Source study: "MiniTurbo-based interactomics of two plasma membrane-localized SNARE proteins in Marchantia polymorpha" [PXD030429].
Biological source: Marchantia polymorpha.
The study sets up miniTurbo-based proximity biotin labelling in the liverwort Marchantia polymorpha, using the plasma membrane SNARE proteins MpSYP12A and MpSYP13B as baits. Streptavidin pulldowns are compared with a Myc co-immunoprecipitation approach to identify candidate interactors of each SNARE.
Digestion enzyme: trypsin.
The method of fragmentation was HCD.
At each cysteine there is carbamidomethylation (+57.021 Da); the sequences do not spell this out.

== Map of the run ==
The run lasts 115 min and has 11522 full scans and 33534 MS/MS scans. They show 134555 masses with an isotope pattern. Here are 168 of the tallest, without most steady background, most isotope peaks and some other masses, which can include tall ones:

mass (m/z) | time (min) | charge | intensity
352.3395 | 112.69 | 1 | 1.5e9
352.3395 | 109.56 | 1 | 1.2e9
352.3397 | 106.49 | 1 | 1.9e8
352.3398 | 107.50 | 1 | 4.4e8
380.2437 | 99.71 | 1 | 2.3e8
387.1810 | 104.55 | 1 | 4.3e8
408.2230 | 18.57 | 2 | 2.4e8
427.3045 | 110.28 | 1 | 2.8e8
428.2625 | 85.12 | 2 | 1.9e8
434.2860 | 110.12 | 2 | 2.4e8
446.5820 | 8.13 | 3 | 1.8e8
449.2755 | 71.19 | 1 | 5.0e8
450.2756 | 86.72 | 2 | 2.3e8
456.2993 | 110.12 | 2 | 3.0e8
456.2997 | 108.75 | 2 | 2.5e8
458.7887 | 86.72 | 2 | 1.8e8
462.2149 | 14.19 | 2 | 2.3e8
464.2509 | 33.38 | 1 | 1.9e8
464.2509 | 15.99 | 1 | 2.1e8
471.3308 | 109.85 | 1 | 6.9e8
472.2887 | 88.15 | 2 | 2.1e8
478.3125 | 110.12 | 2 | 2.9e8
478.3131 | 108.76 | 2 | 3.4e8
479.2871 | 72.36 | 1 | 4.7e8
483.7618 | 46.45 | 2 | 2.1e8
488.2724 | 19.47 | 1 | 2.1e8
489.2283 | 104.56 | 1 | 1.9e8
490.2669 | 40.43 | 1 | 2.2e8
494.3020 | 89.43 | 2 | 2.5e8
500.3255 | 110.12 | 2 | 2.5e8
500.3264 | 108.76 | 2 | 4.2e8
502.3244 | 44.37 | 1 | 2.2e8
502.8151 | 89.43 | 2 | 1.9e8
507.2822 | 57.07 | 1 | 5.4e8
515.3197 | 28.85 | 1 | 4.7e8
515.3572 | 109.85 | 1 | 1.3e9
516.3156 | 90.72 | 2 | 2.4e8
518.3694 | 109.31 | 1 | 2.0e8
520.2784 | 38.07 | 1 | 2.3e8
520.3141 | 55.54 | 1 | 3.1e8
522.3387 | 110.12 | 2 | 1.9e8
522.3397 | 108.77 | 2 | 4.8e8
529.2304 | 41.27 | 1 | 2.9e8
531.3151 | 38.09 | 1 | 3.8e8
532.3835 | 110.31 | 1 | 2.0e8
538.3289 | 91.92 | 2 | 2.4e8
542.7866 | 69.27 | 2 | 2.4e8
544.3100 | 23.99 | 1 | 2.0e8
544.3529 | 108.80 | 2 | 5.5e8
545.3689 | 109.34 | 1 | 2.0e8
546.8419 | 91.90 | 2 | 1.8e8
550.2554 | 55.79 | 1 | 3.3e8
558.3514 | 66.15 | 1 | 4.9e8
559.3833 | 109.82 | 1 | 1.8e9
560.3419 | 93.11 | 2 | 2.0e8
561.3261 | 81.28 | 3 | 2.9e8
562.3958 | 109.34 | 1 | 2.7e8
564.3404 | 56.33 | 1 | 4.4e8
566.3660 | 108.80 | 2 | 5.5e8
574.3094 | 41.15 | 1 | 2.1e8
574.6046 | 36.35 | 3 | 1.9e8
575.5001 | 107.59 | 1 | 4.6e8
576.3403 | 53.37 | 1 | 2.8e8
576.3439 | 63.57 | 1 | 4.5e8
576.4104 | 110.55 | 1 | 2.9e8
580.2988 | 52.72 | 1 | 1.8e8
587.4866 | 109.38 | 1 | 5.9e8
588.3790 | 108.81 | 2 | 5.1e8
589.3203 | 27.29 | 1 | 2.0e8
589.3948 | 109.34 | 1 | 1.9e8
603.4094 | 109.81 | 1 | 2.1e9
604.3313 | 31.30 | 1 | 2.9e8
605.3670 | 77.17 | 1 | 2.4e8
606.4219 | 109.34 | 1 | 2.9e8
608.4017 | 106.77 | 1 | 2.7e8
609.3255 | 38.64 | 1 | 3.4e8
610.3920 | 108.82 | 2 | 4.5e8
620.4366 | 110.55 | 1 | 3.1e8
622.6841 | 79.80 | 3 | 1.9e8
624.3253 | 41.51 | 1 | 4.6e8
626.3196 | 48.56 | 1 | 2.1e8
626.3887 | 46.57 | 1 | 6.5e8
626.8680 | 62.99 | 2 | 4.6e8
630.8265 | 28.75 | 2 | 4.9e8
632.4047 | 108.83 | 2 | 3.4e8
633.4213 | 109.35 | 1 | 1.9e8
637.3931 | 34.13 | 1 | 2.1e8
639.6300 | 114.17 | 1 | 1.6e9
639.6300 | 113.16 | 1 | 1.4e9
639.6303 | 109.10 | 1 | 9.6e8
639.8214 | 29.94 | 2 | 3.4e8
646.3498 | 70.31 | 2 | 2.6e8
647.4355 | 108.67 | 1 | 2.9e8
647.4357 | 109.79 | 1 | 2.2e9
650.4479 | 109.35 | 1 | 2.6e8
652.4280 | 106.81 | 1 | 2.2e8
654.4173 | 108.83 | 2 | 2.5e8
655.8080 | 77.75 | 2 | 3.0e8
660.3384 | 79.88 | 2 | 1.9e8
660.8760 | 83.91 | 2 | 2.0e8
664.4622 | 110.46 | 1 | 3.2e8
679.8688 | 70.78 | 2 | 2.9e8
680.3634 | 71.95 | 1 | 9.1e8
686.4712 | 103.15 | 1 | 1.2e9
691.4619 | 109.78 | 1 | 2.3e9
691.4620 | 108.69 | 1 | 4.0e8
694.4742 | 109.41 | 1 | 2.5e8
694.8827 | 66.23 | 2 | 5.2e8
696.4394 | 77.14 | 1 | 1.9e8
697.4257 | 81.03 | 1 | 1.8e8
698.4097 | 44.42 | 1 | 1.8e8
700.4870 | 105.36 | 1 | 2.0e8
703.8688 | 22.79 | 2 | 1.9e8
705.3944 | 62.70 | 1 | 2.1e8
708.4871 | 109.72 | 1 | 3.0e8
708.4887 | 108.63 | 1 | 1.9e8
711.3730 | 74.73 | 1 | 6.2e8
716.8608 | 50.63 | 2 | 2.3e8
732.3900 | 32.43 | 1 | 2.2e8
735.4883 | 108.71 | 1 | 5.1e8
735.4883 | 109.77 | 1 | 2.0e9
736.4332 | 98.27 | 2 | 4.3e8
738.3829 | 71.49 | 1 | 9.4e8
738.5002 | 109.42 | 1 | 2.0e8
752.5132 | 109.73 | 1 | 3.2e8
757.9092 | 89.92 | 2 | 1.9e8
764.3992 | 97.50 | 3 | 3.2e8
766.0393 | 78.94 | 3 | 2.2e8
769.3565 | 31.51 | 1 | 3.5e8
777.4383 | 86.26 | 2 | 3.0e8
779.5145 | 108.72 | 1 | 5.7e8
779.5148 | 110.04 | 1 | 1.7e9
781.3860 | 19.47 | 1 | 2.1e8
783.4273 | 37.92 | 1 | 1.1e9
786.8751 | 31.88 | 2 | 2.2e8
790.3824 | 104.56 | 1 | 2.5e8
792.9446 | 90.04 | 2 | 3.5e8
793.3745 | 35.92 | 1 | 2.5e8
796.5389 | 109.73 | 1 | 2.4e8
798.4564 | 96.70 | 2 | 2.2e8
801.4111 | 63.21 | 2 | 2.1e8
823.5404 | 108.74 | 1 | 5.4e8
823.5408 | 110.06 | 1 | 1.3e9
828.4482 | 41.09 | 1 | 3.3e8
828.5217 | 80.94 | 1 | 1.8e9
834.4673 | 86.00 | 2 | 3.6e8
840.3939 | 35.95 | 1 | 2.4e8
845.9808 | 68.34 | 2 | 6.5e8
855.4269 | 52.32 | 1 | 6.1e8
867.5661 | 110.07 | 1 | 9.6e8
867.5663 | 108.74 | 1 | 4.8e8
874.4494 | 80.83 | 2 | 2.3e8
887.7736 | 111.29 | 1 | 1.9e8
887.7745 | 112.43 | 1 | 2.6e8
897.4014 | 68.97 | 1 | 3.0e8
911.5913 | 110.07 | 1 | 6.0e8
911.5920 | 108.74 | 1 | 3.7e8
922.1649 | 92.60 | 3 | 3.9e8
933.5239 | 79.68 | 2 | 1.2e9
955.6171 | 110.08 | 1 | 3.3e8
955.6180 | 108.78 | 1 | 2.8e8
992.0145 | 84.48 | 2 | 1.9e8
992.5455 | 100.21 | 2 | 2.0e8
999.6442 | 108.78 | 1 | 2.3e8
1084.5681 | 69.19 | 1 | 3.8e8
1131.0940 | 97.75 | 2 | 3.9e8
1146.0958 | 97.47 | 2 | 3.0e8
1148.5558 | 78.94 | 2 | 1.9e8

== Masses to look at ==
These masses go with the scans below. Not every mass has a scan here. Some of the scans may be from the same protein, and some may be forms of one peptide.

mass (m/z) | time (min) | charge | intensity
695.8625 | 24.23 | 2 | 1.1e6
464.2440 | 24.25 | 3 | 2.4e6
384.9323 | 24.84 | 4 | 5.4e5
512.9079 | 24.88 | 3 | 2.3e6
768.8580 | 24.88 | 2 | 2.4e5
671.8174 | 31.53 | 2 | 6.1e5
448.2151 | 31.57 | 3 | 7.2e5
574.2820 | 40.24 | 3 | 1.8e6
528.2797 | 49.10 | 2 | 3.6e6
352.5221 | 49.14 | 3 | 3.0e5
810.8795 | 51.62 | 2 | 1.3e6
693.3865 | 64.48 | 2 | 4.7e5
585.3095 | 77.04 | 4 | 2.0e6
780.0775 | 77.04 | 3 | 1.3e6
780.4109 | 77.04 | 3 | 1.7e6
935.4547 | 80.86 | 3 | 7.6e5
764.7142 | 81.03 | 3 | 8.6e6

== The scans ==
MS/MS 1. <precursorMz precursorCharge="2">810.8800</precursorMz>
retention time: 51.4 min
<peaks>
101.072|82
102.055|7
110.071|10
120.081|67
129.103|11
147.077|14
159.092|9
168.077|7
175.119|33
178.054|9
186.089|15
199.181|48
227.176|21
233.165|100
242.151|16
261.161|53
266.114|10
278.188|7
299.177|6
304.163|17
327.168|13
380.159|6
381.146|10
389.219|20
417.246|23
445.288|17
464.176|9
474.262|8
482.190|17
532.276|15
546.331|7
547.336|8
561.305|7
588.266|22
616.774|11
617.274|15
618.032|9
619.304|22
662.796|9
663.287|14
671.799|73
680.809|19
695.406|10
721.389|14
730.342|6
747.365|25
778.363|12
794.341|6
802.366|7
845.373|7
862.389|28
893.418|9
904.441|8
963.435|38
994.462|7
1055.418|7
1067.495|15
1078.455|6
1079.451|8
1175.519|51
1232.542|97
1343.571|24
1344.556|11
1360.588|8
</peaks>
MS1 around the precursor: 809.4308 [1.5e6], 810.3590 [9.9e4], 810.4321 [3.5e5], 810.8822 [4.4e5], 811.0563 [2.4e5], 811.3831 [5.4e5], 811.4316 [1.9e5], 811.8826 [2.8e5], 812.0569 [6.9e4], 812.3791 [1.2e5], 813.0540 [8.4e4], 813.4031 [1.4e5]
Best hit: FLQGPDTDQSDIER (99%)
Protein: non-specific serine/threonine protein kinase (AXG93_2587s1380, A0A176WSA1)
Interpreted peaks: y1+ +R = 175.119, y2+ +E = 304.163, y3+ +I = 417.246, y4+ +D = 532.276, y5+ +S = 619.304, y6+ +Q = 747.365, y7+ +D = 862.389, y8+ +T = 963.435, y9+ +D = 1078.455, y10+ +P = 1175.519, y10++ = 588.266, y11+ +G = 1232.542, y11++ = 616.774, y12+ +Q = 1360.588, y12++ = 680.809, b2+ +FL = 261.161, b3+ +Q = 389.219, y6-NH3+ = 730.342, y7-NH3+ = 845.373, y12-NH3+ = 1343.571, y12-H2O++ = 671.799, a2+ = 233.165, precursor-NH3++ = 802.366, internal QG = 186.089, internal LQ = 242.151, immonium Q = 101.072, immonium E = 102.055, immonium F = 120.081, y11++ M+1 = 617.274, y9+ M+1 = 1079.451

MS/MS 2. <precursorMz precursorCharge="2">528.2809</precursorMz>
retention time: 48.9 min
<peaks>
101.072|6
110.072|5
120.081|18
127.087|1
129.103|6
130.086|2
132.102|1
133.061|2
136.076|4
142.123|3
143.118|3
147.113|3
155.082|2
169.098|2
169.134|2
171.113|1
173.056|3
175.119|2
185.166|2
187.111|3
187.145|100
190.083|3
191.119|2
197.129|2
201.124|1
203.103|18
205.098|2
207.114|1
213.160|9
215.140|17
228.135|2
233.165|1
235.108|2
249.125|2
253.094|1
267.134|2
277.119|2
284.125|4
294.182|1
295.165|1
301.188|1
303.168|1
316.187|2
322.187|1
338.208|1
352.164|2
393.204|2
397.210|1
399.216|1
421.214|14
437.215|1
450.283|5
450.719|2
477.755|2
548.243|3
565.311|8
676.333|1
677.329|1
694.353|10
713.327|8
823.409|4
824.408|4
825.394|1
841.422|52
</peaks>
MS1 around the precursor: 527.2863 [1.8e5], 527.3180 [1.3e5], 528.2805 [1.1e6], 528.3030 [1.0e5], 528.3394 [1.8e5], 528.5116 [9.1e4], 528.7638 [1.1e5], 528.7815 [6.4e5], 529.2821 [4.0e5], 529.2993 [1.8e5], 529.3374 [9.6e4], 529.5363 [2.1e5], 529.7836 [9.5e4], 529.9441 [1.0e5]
Best hit: TIFEDRFK (99%)
Protein: 60S ribosomal protein L27 (AXG93_2278s1100, A0A176WHH2)
Interpreted peaks: y1+ +K = 147.113, y2+ +F = 294.182, y3+ +R = 450.283, y4+ +D = 565.311, y5+ +E = 694.353, y6+ +F = 841.422, y6++ = 421.214, y7++ +I = 477.755, b2+ +TI = 215.140, y1-H2O+ = 129.103, y1-NH3+ = 130.086, y5-NH3+ = 677.329, y6-H2O+ = 823.409, b2-H2O+ = 197.129, a2+ = 187.145, internal FE-CO = 249.125, internal FE = 277.119, immonium F = 120.081, y6-H2O+ M+1 = 824.408

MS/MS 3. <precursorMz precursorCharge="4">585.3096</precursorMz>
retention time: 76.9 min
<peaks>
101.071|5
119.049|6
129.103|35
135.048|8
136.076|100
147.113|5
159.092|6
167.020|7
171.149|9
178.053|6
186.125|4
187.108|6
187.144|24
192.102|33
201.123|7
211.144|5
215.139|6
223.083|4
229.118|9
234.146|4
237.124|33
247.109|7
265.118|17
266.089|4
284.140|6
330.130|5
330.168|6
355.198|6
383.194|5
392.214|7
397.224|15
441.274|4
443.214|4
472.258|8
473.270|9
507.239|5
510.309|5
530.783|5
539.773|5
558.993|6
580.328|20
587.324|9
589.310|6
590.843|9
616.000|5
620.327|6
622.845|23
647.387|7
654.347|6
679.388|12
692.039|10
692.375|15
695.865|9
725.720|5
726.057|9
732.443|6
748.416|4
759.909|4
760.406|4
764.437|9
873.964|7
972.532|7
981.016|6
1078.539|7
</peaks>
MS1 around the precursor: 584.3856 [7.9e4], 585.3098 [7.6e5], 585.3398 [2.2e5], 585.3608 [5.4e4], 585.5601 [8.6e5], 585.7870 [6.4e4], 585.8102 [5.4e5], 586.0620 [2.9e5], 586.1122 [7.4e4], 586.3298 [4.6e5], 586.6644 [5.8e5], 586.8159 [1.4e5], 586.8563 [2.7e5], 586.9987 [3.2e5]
Best hit: YTLDVDLKNVVTNDKLDGTSK (99%)
Protein: 60S ribosomal protein L27 (AXG93_2278s1100, A0A176WHH2)
Interpreted peaks: y1+ +K = 147.113, y2+ +S = 234.146, y4+ +GT = 392.214, y5+ +D = 507.239, y6+ +L = 620.327, y7+ +K = 748.416, y10+ +TND = 1078.539, y10++ = 539.773, y11++ +V = 589.310, y13++ +NV = 695.865, y14++ +K = 759.909, y16++ +DL = 873.964, y17+++ +V = 616.000, y18++ +D = 981.016, y18+++ = 654.347, y19+++ +L = 692.039, y20+++ +T = 725.720, b2+ +YT = 265.118, y1-H2O+ = 129.103, y3-H2O++ = 159.092, b2-H2O+ = 247.109, a2+ = 237.124, internal TL-CO = 187.144, internal VT = 201.123, internal TL = 215.139, internal LD = 229.118, internal DVD = 330.130, internal TLD = 330.168, internal LDVD = 443.214, immonium Y = 136.076, y19+++ M+1 = 692.375, y20+++ M+1 = 726.057, y14++ M+1 = 760.406

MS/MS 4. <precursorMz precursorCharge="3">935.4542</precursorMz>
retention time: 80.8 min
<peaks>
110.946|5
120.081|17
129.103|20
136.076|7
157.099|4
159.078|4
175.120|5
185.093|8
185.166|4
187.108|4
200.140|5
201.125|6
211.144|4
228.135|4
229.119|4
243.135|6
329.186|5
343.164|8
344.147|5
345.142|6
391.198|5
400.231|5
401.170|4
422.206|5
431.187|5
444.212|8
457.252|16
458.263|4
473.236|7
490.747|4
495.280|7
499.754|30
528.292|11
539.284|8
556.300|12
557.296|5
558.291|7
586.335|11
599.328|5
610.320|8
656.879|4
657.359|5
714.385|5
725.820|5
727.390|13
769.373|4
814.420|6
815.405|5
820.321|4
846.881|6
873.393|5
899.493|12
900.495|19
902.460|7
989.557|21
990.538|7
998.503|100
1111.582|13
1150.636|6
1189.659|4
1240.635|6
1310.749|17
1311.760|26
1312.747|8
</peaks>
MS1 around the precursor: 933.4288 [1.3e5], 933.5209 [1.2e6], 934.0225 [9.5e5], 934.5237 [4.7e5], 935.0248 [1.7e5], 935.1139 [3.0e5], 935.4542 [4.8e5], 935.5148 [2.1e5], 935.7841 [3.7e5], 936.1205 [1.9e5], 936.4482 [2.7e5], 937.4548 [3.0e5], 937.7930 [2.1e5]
Best hit: GSAKEPSTDFSLDDLELPSSGAAAGPGAR isolated at M+1 (90%)
Protein: non-specific serine/threonine protein kinase (AXG93_2587s1380, A0A176WSA1)
Interpreted peaks: y1+ +R = 175.120, y4+ +PGA = 400.231, y5+ +G = 457.252, y6+ +A = 528.292, y7+ +A = 599.328, y9+ +GA = 727.390, y10+ +S = 814.420, y12+ +PS = 998.503, y12++ = 499.754, y13+ +L = 1111.582, y13++ = 556.300, y14+ +E = 1240.635, b5+ = 473.236, b9+ = 873.393, b14++ = 725.820, b16++ +LE = 846.881, y12-H2O++ = 490.747, internal PS-CO = 157.099, internal SA = 159.078, internal PS = 185.093, internal AK = 200.140, internal SL = 201.125, internal LP = 211.144, internal LD = 229.119, internal LE = 243.135, internal LDD = 344.147, internal PSTD = 401.170, immonium F = 120.081

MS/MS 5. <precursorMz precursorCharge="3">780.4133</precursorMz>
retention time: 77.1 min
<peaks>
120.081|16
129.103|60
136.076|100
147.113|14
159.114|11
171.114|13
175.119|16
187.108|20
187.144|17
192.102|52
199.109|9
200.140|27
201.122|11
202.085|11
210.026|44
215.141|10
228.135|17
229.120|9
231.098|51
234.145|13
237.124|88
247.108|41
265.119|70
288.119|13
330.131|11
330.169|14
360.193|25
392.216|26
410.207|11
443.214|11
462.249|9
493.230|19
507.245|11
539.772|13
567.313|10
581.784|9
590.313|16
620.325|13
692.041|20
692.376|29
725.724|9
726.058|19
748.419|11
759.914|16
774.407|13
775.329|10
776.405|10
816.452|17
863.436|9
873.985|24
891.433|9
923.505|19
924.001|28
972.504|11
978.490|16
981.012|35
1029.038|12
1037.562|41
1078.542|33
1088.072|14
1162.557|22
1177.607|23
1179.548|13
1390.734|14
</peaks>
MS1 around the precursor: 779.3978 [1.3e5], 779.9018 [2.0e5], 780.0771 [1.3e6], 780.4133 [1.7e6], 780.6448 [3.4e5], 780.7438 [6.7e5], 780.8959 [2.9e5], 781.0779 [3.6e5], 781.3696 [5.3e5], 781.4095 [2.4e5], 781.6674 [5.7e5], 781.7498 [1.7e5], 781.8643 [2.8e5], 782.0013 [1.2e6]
Best hit: YTLDVDLKNVVTNDKLDGTSK isolated at M+1 (99%)
Protein: 60S ribosomal protein L27 (AXG93_2278s1100, A0A176WHH2)
Interpreted peaks: y1+ +K = 147.113, y2+ +S = 234.145, y4+ +GT = 392.216, y5+ +D = 507.245, y6+ +L = 620.325, y7+ +K = 748.419, y8+ +D = 863.436, y10+ +TN = 1078.542, y10++ = 539.772, y11+ +V = 1177.607, y13+ +NV = 1390.734, y14++ +K = 759.914, y15++ +L = 816.452, y17++ +VD = 923.505, y18++ +D = 981.012, y19++ +L = 1037.562, y19+++ = 692.041, y20++ +T = 1088.072, y20+++ = 725.724, b2+ +YT = 265.119, b4+ +LD = 493.230, y1-H2O+ = 129.103, y18-NH3++ = 972.504, y19-NH3++ = 1029.038, b2-H2O+ = 247.108, b3-H2O+ = 360.193, a2+ = 237.124, precursor-NH3+++ = 774.407, internal TL-CO = 187.144, internal VT = 201.122, internal TL = 215.141, internal LD = 229.120, internal DVD = 330.131, internal TLD = 330.169, internal LDVD = 443.214, immonium Y = 136.076, y19+++ M+1 = 692.376, y20+++ M+1 = 726.058, y17++ M+1 = 924.001

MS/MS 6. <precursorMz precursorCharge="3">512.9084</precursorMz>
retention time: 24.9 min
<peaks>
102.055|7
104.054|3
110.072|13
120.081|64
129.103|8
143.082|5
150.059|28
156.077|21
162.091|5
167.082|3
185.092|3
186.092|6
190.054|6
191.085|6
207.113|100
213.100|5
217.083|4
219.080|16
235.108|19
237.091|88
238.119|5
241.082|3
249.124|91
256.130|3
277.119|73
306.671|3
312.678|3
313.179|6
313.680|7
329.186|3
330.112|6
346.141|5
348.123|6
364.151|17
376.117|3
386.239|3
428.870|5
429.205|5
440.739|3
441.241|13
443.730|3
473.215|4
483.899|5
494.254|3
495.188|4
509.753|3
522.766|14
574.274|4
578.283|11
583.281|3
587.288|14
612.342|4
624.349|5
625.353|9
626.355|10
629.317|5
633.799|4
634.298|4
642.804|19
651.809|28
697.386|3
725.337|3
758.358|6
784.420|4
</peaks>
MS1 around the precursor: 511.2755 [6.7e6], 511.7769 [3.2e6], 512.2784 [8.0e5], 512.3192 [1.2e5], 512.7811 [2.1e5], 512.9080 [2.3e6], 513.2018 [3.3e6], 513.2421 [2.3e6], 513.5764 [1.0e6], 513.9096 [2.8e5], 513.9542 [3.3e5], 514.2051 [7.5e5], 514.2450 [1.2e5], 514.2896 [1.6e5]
Best hit: SFEEGTKERPYGH (99%)
Protein: 60S ribosomal protein L27 (AXG93_2278s1100, A0A176WHH2)
Interpreted peaks: y1+ +H = 156.077, y2+ +G = 213.100, y4+ +PY = 473.215, y5+ +R = 629.317, y6+ +E = 758.358, y7++ +K = 443.730, y8++ +T = 494.254, y9++ +G = 522.766, y10++ +E = 587.288, y11++ +E = 651.809, y12++ +F = 725.337, y12+++ = 483.899, b2+ +SF = 235.108, b3+ +E = 364.151, y10-H2O++ = 578.283, y11-H2O++ = 642.804, b3-H2O+ = 346.141, a2+ = 207.113, internal FE-CO = 249.124, internal FE = 277.119, immonium E = 102.055, immonium H = 110.072, immonium F = 120.081

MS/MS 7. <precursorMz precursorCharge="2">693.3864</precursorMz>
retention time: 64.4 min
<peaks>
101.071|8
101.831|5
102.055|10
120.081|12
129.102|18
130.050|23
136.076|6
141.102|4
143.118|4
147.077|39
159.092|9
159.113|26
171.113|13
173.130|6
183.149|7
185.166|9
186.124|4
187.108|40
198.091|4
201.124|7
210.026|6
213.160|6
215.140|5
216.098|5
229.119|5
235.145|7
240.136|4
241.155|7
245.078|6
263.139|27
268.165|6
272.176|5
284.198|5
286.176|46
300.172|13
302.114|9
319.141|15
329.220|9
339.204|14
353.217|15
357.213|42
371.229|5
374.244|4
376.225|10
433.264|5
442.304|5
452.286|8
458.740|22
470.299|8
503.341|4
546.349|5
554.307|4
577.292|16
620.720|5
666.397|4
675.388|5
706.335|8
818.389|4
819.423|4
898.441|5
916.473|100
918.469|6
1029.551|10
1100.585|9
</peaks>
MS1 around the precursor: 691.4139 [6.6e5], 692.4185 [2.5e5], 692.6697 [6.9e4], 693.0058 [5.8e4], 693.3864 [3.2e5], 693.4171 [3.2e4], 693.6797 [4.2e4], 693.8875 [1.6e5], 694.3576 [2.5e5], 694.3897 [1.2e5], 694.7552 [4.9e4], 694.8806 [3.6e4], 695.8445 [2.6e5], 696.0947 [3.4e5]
Best hit: SVVALPLEGSQSAK (99%)
Protein: non-specific serine/threonine protein kinase (AXG93_2587s1380, A0A176WSA1)
Interpreted peaks: y6+ = 577.292, y7+ +E = 706.335, y8+ +L = 819.423, y9+ +P = 916.473, y9++ = 458.740, y10+ +L = 1029.551, y11+ +A = 1100.585, b2+ +SV = 187.108, b3+ +V = 286.176, b4+ +A = 357.213, b5+ +L = 470.299, y1-H2O+ = 129.102, y2-NH3+ = 201.124, b3-H2O+ = 268.165, b4-H2O+ = 339.204, b5-H2O+ = 452.286, a2+ = 159.113, a4+ = 329.220, a5+ = 442.304, internal VA-CO = 143.118, internal VA = 171.113, internal SQ = 216.098, internal VAL = 284.198, immonium Q = 101.071, immonium E = 102.055

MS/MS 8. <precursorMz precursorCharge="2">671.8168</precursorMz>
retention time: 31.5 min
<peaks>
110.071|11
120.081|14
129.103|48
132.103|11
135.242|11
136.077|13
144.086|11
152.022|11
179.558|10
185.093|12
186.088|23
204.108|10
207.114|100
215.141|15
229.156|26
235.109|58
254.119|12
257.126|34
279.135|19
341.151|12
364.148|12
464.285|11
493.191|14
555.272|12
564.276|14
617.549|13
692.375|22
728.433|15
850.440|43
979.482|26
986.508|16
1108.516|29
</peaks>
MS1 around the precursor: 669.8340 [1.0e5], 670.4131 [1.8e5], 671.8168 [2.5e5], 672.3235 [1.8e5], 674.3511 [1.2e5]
Relative to scan 6, this peptide measures about 194.08 Da lighter. Shared peaks include scan 6's b2+ and b3+. Moved by the same mass: that scan's y4+ to 279.135 (y2+ here), y6+ to 564.276 (y4+ here).
Best hit: SFEEGTKERPY (99%)
Protein: 60S ribosomal protein L27 (AXG93_2278s1100, A0A176WHH2)
Interpreted peaks: y2+ +PY = 279.135, y4+ +ER = 564.276, y5+ +K = 692.375, y7+ +GT = 850.440, y8+ +E = 979.482, y9+ +E = 1108.516, b2+ +SF = 235.109, b3+ +E = 364.148, b4+ +E = 493.191, a2+ = 207.114, immonium F = 120.081, immonium Y = 136.077

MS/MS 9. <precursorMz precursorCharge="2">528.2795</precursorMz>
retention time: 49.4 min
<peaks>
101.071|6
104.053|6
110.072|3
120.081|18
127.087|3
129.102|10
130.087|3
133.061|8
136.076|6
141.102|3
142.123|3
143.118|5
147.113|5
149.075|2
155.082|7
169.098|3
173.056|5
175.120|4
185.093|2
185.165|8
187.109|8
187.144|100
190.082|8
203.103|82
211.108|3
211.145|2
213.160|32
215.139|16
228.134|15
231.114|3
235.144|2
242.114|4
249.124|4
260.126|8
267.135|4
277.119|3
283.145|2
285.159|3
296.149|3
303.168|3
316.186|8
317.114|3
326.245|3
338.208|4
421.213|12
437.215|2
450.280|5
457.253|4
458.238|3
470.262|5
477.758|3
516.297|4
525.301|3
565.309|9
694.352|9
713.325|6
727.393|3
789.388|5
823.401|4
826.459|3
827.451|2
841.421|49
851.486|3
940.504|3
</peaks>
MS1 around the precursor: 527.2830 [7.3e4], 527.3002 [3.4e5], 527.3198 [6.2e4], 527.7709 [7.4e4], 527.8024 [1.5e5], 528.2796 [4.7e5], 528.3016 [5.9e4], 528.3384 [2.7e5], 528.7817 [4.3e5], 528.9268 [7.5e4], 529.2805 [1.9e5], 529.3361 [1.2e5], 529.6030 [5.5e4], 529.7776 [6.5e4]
Same precursor as scan 2. Shared peaks include that scan's b2+, y1+, y3+, y4+, y5+, y6+, y6++ and y7++.
Best hit: TIFEDRFK (99%)
Protein: 60S ribosomal protein L27 (AXG93_2278s1100, A0A176WHH2)
Interpreted peaks: y1+ +K = 147.113, y3+ +RF = 450.280, y4+ +D = 565.309, y5+ +E = 694.352, y6+ +F = 841.421, y6++ = 421.213, y7++ +I = 477.758, b2+ +TI = 215.139, y1-H2O+ = 129.102, y1-NH3+ = 130.087, a2+ = 187.144, internal FE-CO = 249.124, internal FE = 277.119, immonium F = 120.081

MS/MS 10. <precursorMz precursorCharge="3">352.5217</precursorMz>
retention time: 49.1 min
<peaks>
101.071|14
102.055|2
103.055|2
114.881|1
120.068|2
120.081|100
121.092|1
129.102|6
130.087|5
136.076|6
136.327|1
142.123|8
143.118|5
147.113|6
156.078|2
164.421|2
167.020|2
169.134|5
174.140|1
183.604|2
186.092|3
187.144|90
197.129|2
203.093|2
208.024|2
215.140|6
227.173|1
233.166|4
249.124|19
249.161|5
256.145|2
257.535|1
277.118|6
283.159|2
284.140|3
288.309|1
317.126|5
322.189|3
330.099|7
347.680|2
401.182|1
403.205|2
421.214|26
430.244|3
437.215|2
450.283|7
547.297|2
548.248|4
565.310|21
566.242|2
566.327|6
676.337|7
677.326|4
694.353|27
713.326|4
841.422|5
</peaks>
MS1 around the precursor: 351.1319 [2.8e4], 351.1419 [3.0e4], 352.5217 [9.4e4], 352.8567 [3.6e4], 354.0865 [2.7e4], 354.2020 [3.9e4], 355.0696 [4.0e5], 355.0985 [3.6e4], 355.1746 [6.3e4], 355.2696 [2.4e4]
Same neutral mass as scan 9, at another charge and at about the same time. Shared peaks include that scan's b2+, y1+, y3+, y4+, y5+, y6+ and y6++.
Best hit: TIFEDRFK (99%)
Protein: 60S ribosomal protein L27 (AXG93_2278s1100, A0A176WHH2)
Interpreted peaks: y1+ +K = 147.113, y3+ +RF = 450.283, y4+ +D = 565.310, y4++ = 283.159, y5+ +E = 694.353, y5++ = 347.680, y6+ +F = 841.422, y6++ = 421.214, b2+ +TI = 215.140, y1-H2O+ = 129.102, y1-NH3+ = 130.087, y4-H2O+ = 547.297, y5-H2O+ = 676.337, y5-NH3+ = 677.326, b2-H2O+ = 197.129, a2+ = 187.144, internal FE-CO = 249.124, internal FE = 277.118, internal EDR = 401.182, internal FEDR = 548.248, immonium E = 102.055, immonium F = 120.081

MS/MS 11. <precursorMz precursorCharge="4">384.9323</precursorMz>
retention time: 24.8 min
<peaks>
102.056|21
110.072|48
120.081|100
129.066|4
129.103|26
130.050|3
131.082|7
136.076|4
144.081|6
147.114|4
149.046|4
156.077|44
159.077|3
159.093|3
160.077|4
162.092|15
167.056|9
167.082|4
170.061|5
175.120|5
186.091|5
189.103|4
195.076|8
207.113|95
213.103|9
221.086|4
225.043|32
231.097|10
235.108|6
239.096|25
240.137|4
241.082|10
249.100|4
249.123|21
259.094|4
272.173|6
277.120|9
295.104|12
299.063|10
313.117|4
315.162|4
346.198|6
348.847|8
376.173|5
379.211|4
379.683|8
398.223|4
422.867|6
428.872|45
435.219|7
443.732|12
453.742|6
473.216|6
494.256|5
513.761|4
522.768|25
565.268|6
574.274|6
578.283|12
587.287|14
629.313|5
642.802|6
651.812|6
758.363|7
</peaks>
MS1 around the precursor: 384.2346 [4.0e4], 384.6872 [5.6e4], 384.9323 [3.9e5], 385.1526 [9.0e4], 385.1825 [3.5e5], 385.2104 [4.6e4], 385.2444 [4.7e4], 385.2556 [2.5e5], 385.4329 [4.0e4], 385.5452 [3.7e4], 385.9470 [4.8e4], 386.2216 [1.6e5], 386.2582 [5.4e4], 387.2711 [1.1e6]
Same neutral mass as scan 6, at another charge and at about the same time. Shared peaks include scan 6's y4+, y5+, y6+, y7++, y8++, y9++, y10++ and y11++.
Best hit: SFEEGTKERPYGH (99%)
Protein: 60S ribosomal protein L27 (AXG93_2278s1100, A0A176WHH2)
Interpreted peaks: y1+ +H = 156.077, y4+ +PYG = 473.216, y5+ +R = 629.313, y5++ = 315.162, y6+ +E = 758.363, y6++ = 379.683, y7++ +K = 443.732, y8++ +T = 494.256, y9++ +G = 522.768, y9+++ = 348.847, y10++ +E = 587.287, y11++ +E = 651.812, b2+ +SF = 235.108, y7-NH3++ = 435.219, y9-H2O++ = 513.761, y10-H2O++ = 578.283, y11-H2O++ = 642.802, a2+ = 207.113, internal GT-CO = 131.082, internal GT = 159.077, internal EE-CO = 231.097, internal EE-H2O = 241.082, internal FE-CO = 249.123, internal EE = 259.094, internal FE = 277.120, immonium E = 102.056, immonium H = 110.072, immonium F = 120.081, immonium Y = 136.076

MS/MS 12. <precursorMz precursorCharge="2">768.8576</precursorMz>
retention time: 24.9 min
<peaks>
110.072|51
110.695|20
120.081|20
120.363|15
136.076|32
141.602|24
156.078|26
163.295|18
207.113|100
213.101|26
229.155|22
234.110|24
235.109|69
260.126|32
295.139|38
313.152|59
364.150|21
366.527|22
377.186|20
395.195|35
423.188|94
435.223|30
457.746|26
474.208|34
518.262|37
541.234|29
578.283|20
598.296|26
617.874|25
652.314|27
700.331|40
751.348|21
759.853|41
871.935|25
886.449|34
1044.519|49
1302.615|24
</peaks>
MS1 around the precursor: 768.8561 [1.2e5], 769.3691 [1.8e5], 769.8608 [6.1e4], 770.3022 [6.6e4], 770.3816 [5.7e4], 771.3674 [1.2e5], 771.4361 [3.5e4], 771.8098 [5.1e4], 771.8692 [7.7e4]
Same neutral mass as scan 6, in a different charge state and at about the same time. Recurring here: scan 6's b2+, b3+, y1+ and y2+.
Best hit: SFEEGTKERPYGH (99%)
Protein: 60S ribosomal protein L27 (AXG93_2278s1100, A0A176WHH2)
Interpreted peaks: y1+ +H = 156.078, y2+ +G = 213.101, y7+ = 886.449, y9+ +GT = 1044.519, y11+ +EE = 1302.615, b2+ +SF = 235.109, b3+ +E = 364.150, y7-NH3++ = 435.223, y10-H2O++ = 578.283, a2+ = 207.113, precursor-H2O++ = 759.853, immonium H = 110.072, immonium F = 120.081, immonium Y = 136.076

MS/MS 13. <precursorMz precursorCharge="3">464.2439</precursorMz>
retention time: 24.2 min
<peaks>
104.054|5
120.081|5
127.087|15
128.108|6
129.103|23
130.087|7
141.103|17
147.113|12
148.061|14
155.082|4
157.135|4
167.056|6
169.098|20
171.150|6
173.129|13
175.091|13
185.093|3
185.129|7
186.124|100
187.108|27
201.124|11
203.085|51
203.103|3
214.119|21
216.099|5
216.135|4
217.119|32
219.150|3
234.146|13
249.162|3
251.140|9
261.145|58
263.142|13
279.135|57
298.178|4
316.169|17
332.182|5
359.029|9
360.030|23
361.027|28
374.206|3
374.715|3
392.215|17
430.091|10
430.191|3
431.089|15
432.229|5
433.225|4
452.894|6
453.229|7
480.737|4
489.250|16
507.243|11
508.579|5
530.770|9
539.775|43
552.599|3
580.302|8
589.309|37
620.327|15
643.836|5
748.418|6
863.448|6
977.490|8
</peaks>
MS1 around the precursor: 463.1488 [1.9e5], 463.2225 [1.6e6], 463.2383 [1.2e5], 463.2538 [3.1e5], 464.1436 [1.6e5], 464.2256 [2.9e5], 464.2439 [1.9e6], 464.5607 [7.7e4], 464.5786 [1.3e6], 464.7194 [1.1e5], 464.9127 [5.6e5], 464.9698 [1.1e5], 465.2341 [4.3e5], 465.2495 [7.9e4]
Compared with scan 3, the neutral mass is about 947.50 Da lighter. Shared peaks include scan 3's y1+, y2+, y4+, y5+, y6+, y7+, y10++ and y11++.
Best hit: NVVTNDKLDGTSK (99%)
Protein: 60S ribosomal protein L27 (AXG93_2278s1100, A0A176WHH2)
Interpreted peaks: y1+ +K = 147.113, y2+ +S = 234.146, y4+ +GT = 392.215, y5+ +D = 507.243, y6+ +L = 620.327, y7+ +K = 748.418, y7++ = 374.715, y8+ +D = 863.448, y8++ = 432.229, y9+ +N = 977.490, y9++ = 489.250, y10++ +T = 539.775, y11++ +V = 589.309, b2+ +NV = 214.119, y1-H2O+ = 129.103, y1-NH3+ = 130.087, y2-H2O+ = 216.135, y2-NH3+ = 217.119, y4-H2O+ = 374.206, y9-NH3++ = 480.737, y10-H2O++ = 530.770, y11-H2O++ = 580.302, a2+ = 186.124, internal VT-CO = 173.129, internal VT = 201.124, internal TN = 216.099

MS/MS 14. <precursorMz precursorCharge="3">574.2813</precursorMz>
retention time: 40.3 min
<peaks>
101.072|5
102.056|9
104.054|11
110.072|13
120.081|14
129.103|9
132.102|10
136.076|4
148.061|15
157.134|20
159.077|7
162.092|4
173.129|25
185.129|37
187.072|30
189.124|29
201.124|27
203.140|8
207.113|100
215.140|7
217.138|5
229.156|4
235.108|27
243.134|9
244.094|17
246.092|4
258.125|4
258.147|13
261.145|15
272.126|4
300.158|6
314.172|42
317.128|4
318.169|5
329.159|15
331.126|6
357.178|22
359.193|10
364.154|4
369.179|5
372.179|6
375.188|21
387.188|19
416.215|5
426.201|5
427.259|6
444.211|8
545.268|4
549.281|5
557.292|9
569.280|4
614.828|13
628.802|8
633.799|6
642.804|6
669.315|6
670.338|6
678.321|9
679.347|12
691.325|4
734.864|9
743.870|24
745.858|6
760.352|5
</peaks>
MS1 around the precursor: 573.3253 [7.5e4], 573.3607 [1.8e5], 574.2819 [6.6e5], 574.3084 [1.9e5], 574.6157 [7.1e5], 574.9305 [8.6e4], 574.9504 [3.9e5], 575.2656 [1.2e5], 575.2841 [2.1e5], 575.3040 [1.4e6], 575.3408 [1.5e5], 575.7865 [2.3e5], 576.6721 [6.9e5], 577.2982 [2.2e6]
Relative to scan 6, this peptide measures about 184.12 Da heavier. Recurring here: scan 6's b2+ and b3+. Shifted by that mass, divided by the ion's charge: scan 6's y9++ to 614.828 (y11++ here), y10++ to 679.347 (y12++ here), y11++ to 743.870 (y13++ here), y12+++ to 545.268 (y14+++ here).
Best hit: SFEEGTKERPYGHAL (80%)
Protein: 60S ribosomal protein L27 (AXG93_2278s1100, A0A176WHH2), if the peptide is right
Interpreted peaks: y1+ +L = 132.102, y2+ +A = 203.140, y11++ = 614.828, y12++ +E = 679.347, y13++ +E = 743.870, y14+++ +F = 545.268, b2+ +SF = 235.108, b3+ +E = 364.154, b12++ = 691.325, y2-H2O+ = 185.129, y12-H2O++ = 670.338, y13-H2O++ = 734.864, a2+ = 207.113, internal TKE = 359.193, internal EGTK = 416.215, immonium E = 102.056, immonium H = 110.072, immonium F = 120.081, immonium Y = 136.076

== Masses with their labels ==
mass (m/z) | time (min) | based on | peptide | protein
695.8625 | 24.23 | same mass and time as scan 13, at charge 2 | NVVTNDKLDGTSK | 60S ribosomal protein L27 (A0A176WHH2)
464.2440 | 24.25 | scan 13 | NVVTNDKLDGTSK | 60S ribosomal protein L27 (A0A176WHH2)
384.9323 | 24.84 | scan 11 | SFEEGTKERPYGH | 60S ribosomal protein L27 (A0A176WHH2)
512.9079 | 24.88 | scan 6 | SFEEGTKERPYGH | 60S ribosomal protein L27 (A0A176WHH2)
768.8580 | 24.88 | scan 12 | SFEEGTKERPYGH | 60S ribosomal protein L27 (A0A176WHH2)
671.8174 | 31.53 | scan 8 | SFEEGTKERPY | 60S ribosomal protein L27 (A0A176WHH2)
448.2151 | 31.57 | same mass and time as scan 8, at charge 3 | SFEEGTKERPY | 60S ribosomal protein L27 (A0A176WHH2)
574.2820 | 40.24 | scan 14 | SFEEGTKERPYGHAL (uncertain) | 60S ribosomal protein L27 (A0A176WHH2), if the peptide is right
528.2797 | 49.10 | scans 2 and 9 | TIFEDRFK | 60S ribosomal protein L27 (A0A176WHH2)
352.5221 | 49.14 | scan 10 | TIFEDRFK | 60S ribosomal protein L27 (A0A176WHH2)
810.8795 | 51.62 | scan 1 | FLQGPDTDQSDIER | non-specific serine/threonine protein kinase (A0A176WSA1)
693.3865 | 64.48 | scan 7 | SVVALPLEGSQSAK | non-specific serine/threonine protein kinase (A0A176WSA1)
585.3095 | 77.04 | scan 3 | YTLDVDLKNVVTNDKLDGTSK | 60S ribosomal protein L27 (A0A176WHH2)
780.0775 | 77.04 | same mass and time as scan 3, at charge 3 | YTLDVDLKNVVTNDKLDGTSK | 60S ribosomal protein L27 (A0A176WHH2)
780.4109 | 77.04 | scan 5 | YTLDVDLKNVVTNDKLDGTSK isolated at M+1 | 60S ribosomal protein L27 (A0A176WHH2)
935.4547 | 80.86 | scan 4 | GSAKEPSTDFSLDDLELPSSGAAAGPGAR isolated at M+1 | non-specific serine/threonine protein kinase (A0A176WSA1)
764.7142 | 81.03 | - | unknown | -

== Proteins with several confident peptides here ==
- Scans 1, 4 and 7: 3 peptides of non-specific serine/threonine protein kinase (AXG93_2587s1380, A0A176WSA1). These scans cover residues 139-167, 330-343 and 478-491 of its 1115 residues.
- Scans 2, 3, 5, 6, 8, 9, 10, 11, 12 and 13: 5 peptides of 60S ribosomal protein L27 (AXG93_2278s1100, A0A176WHH2). These scans cover residues 28-40, 85-105 and 115-122 of its 135 residues. Scan 14 may belong here too.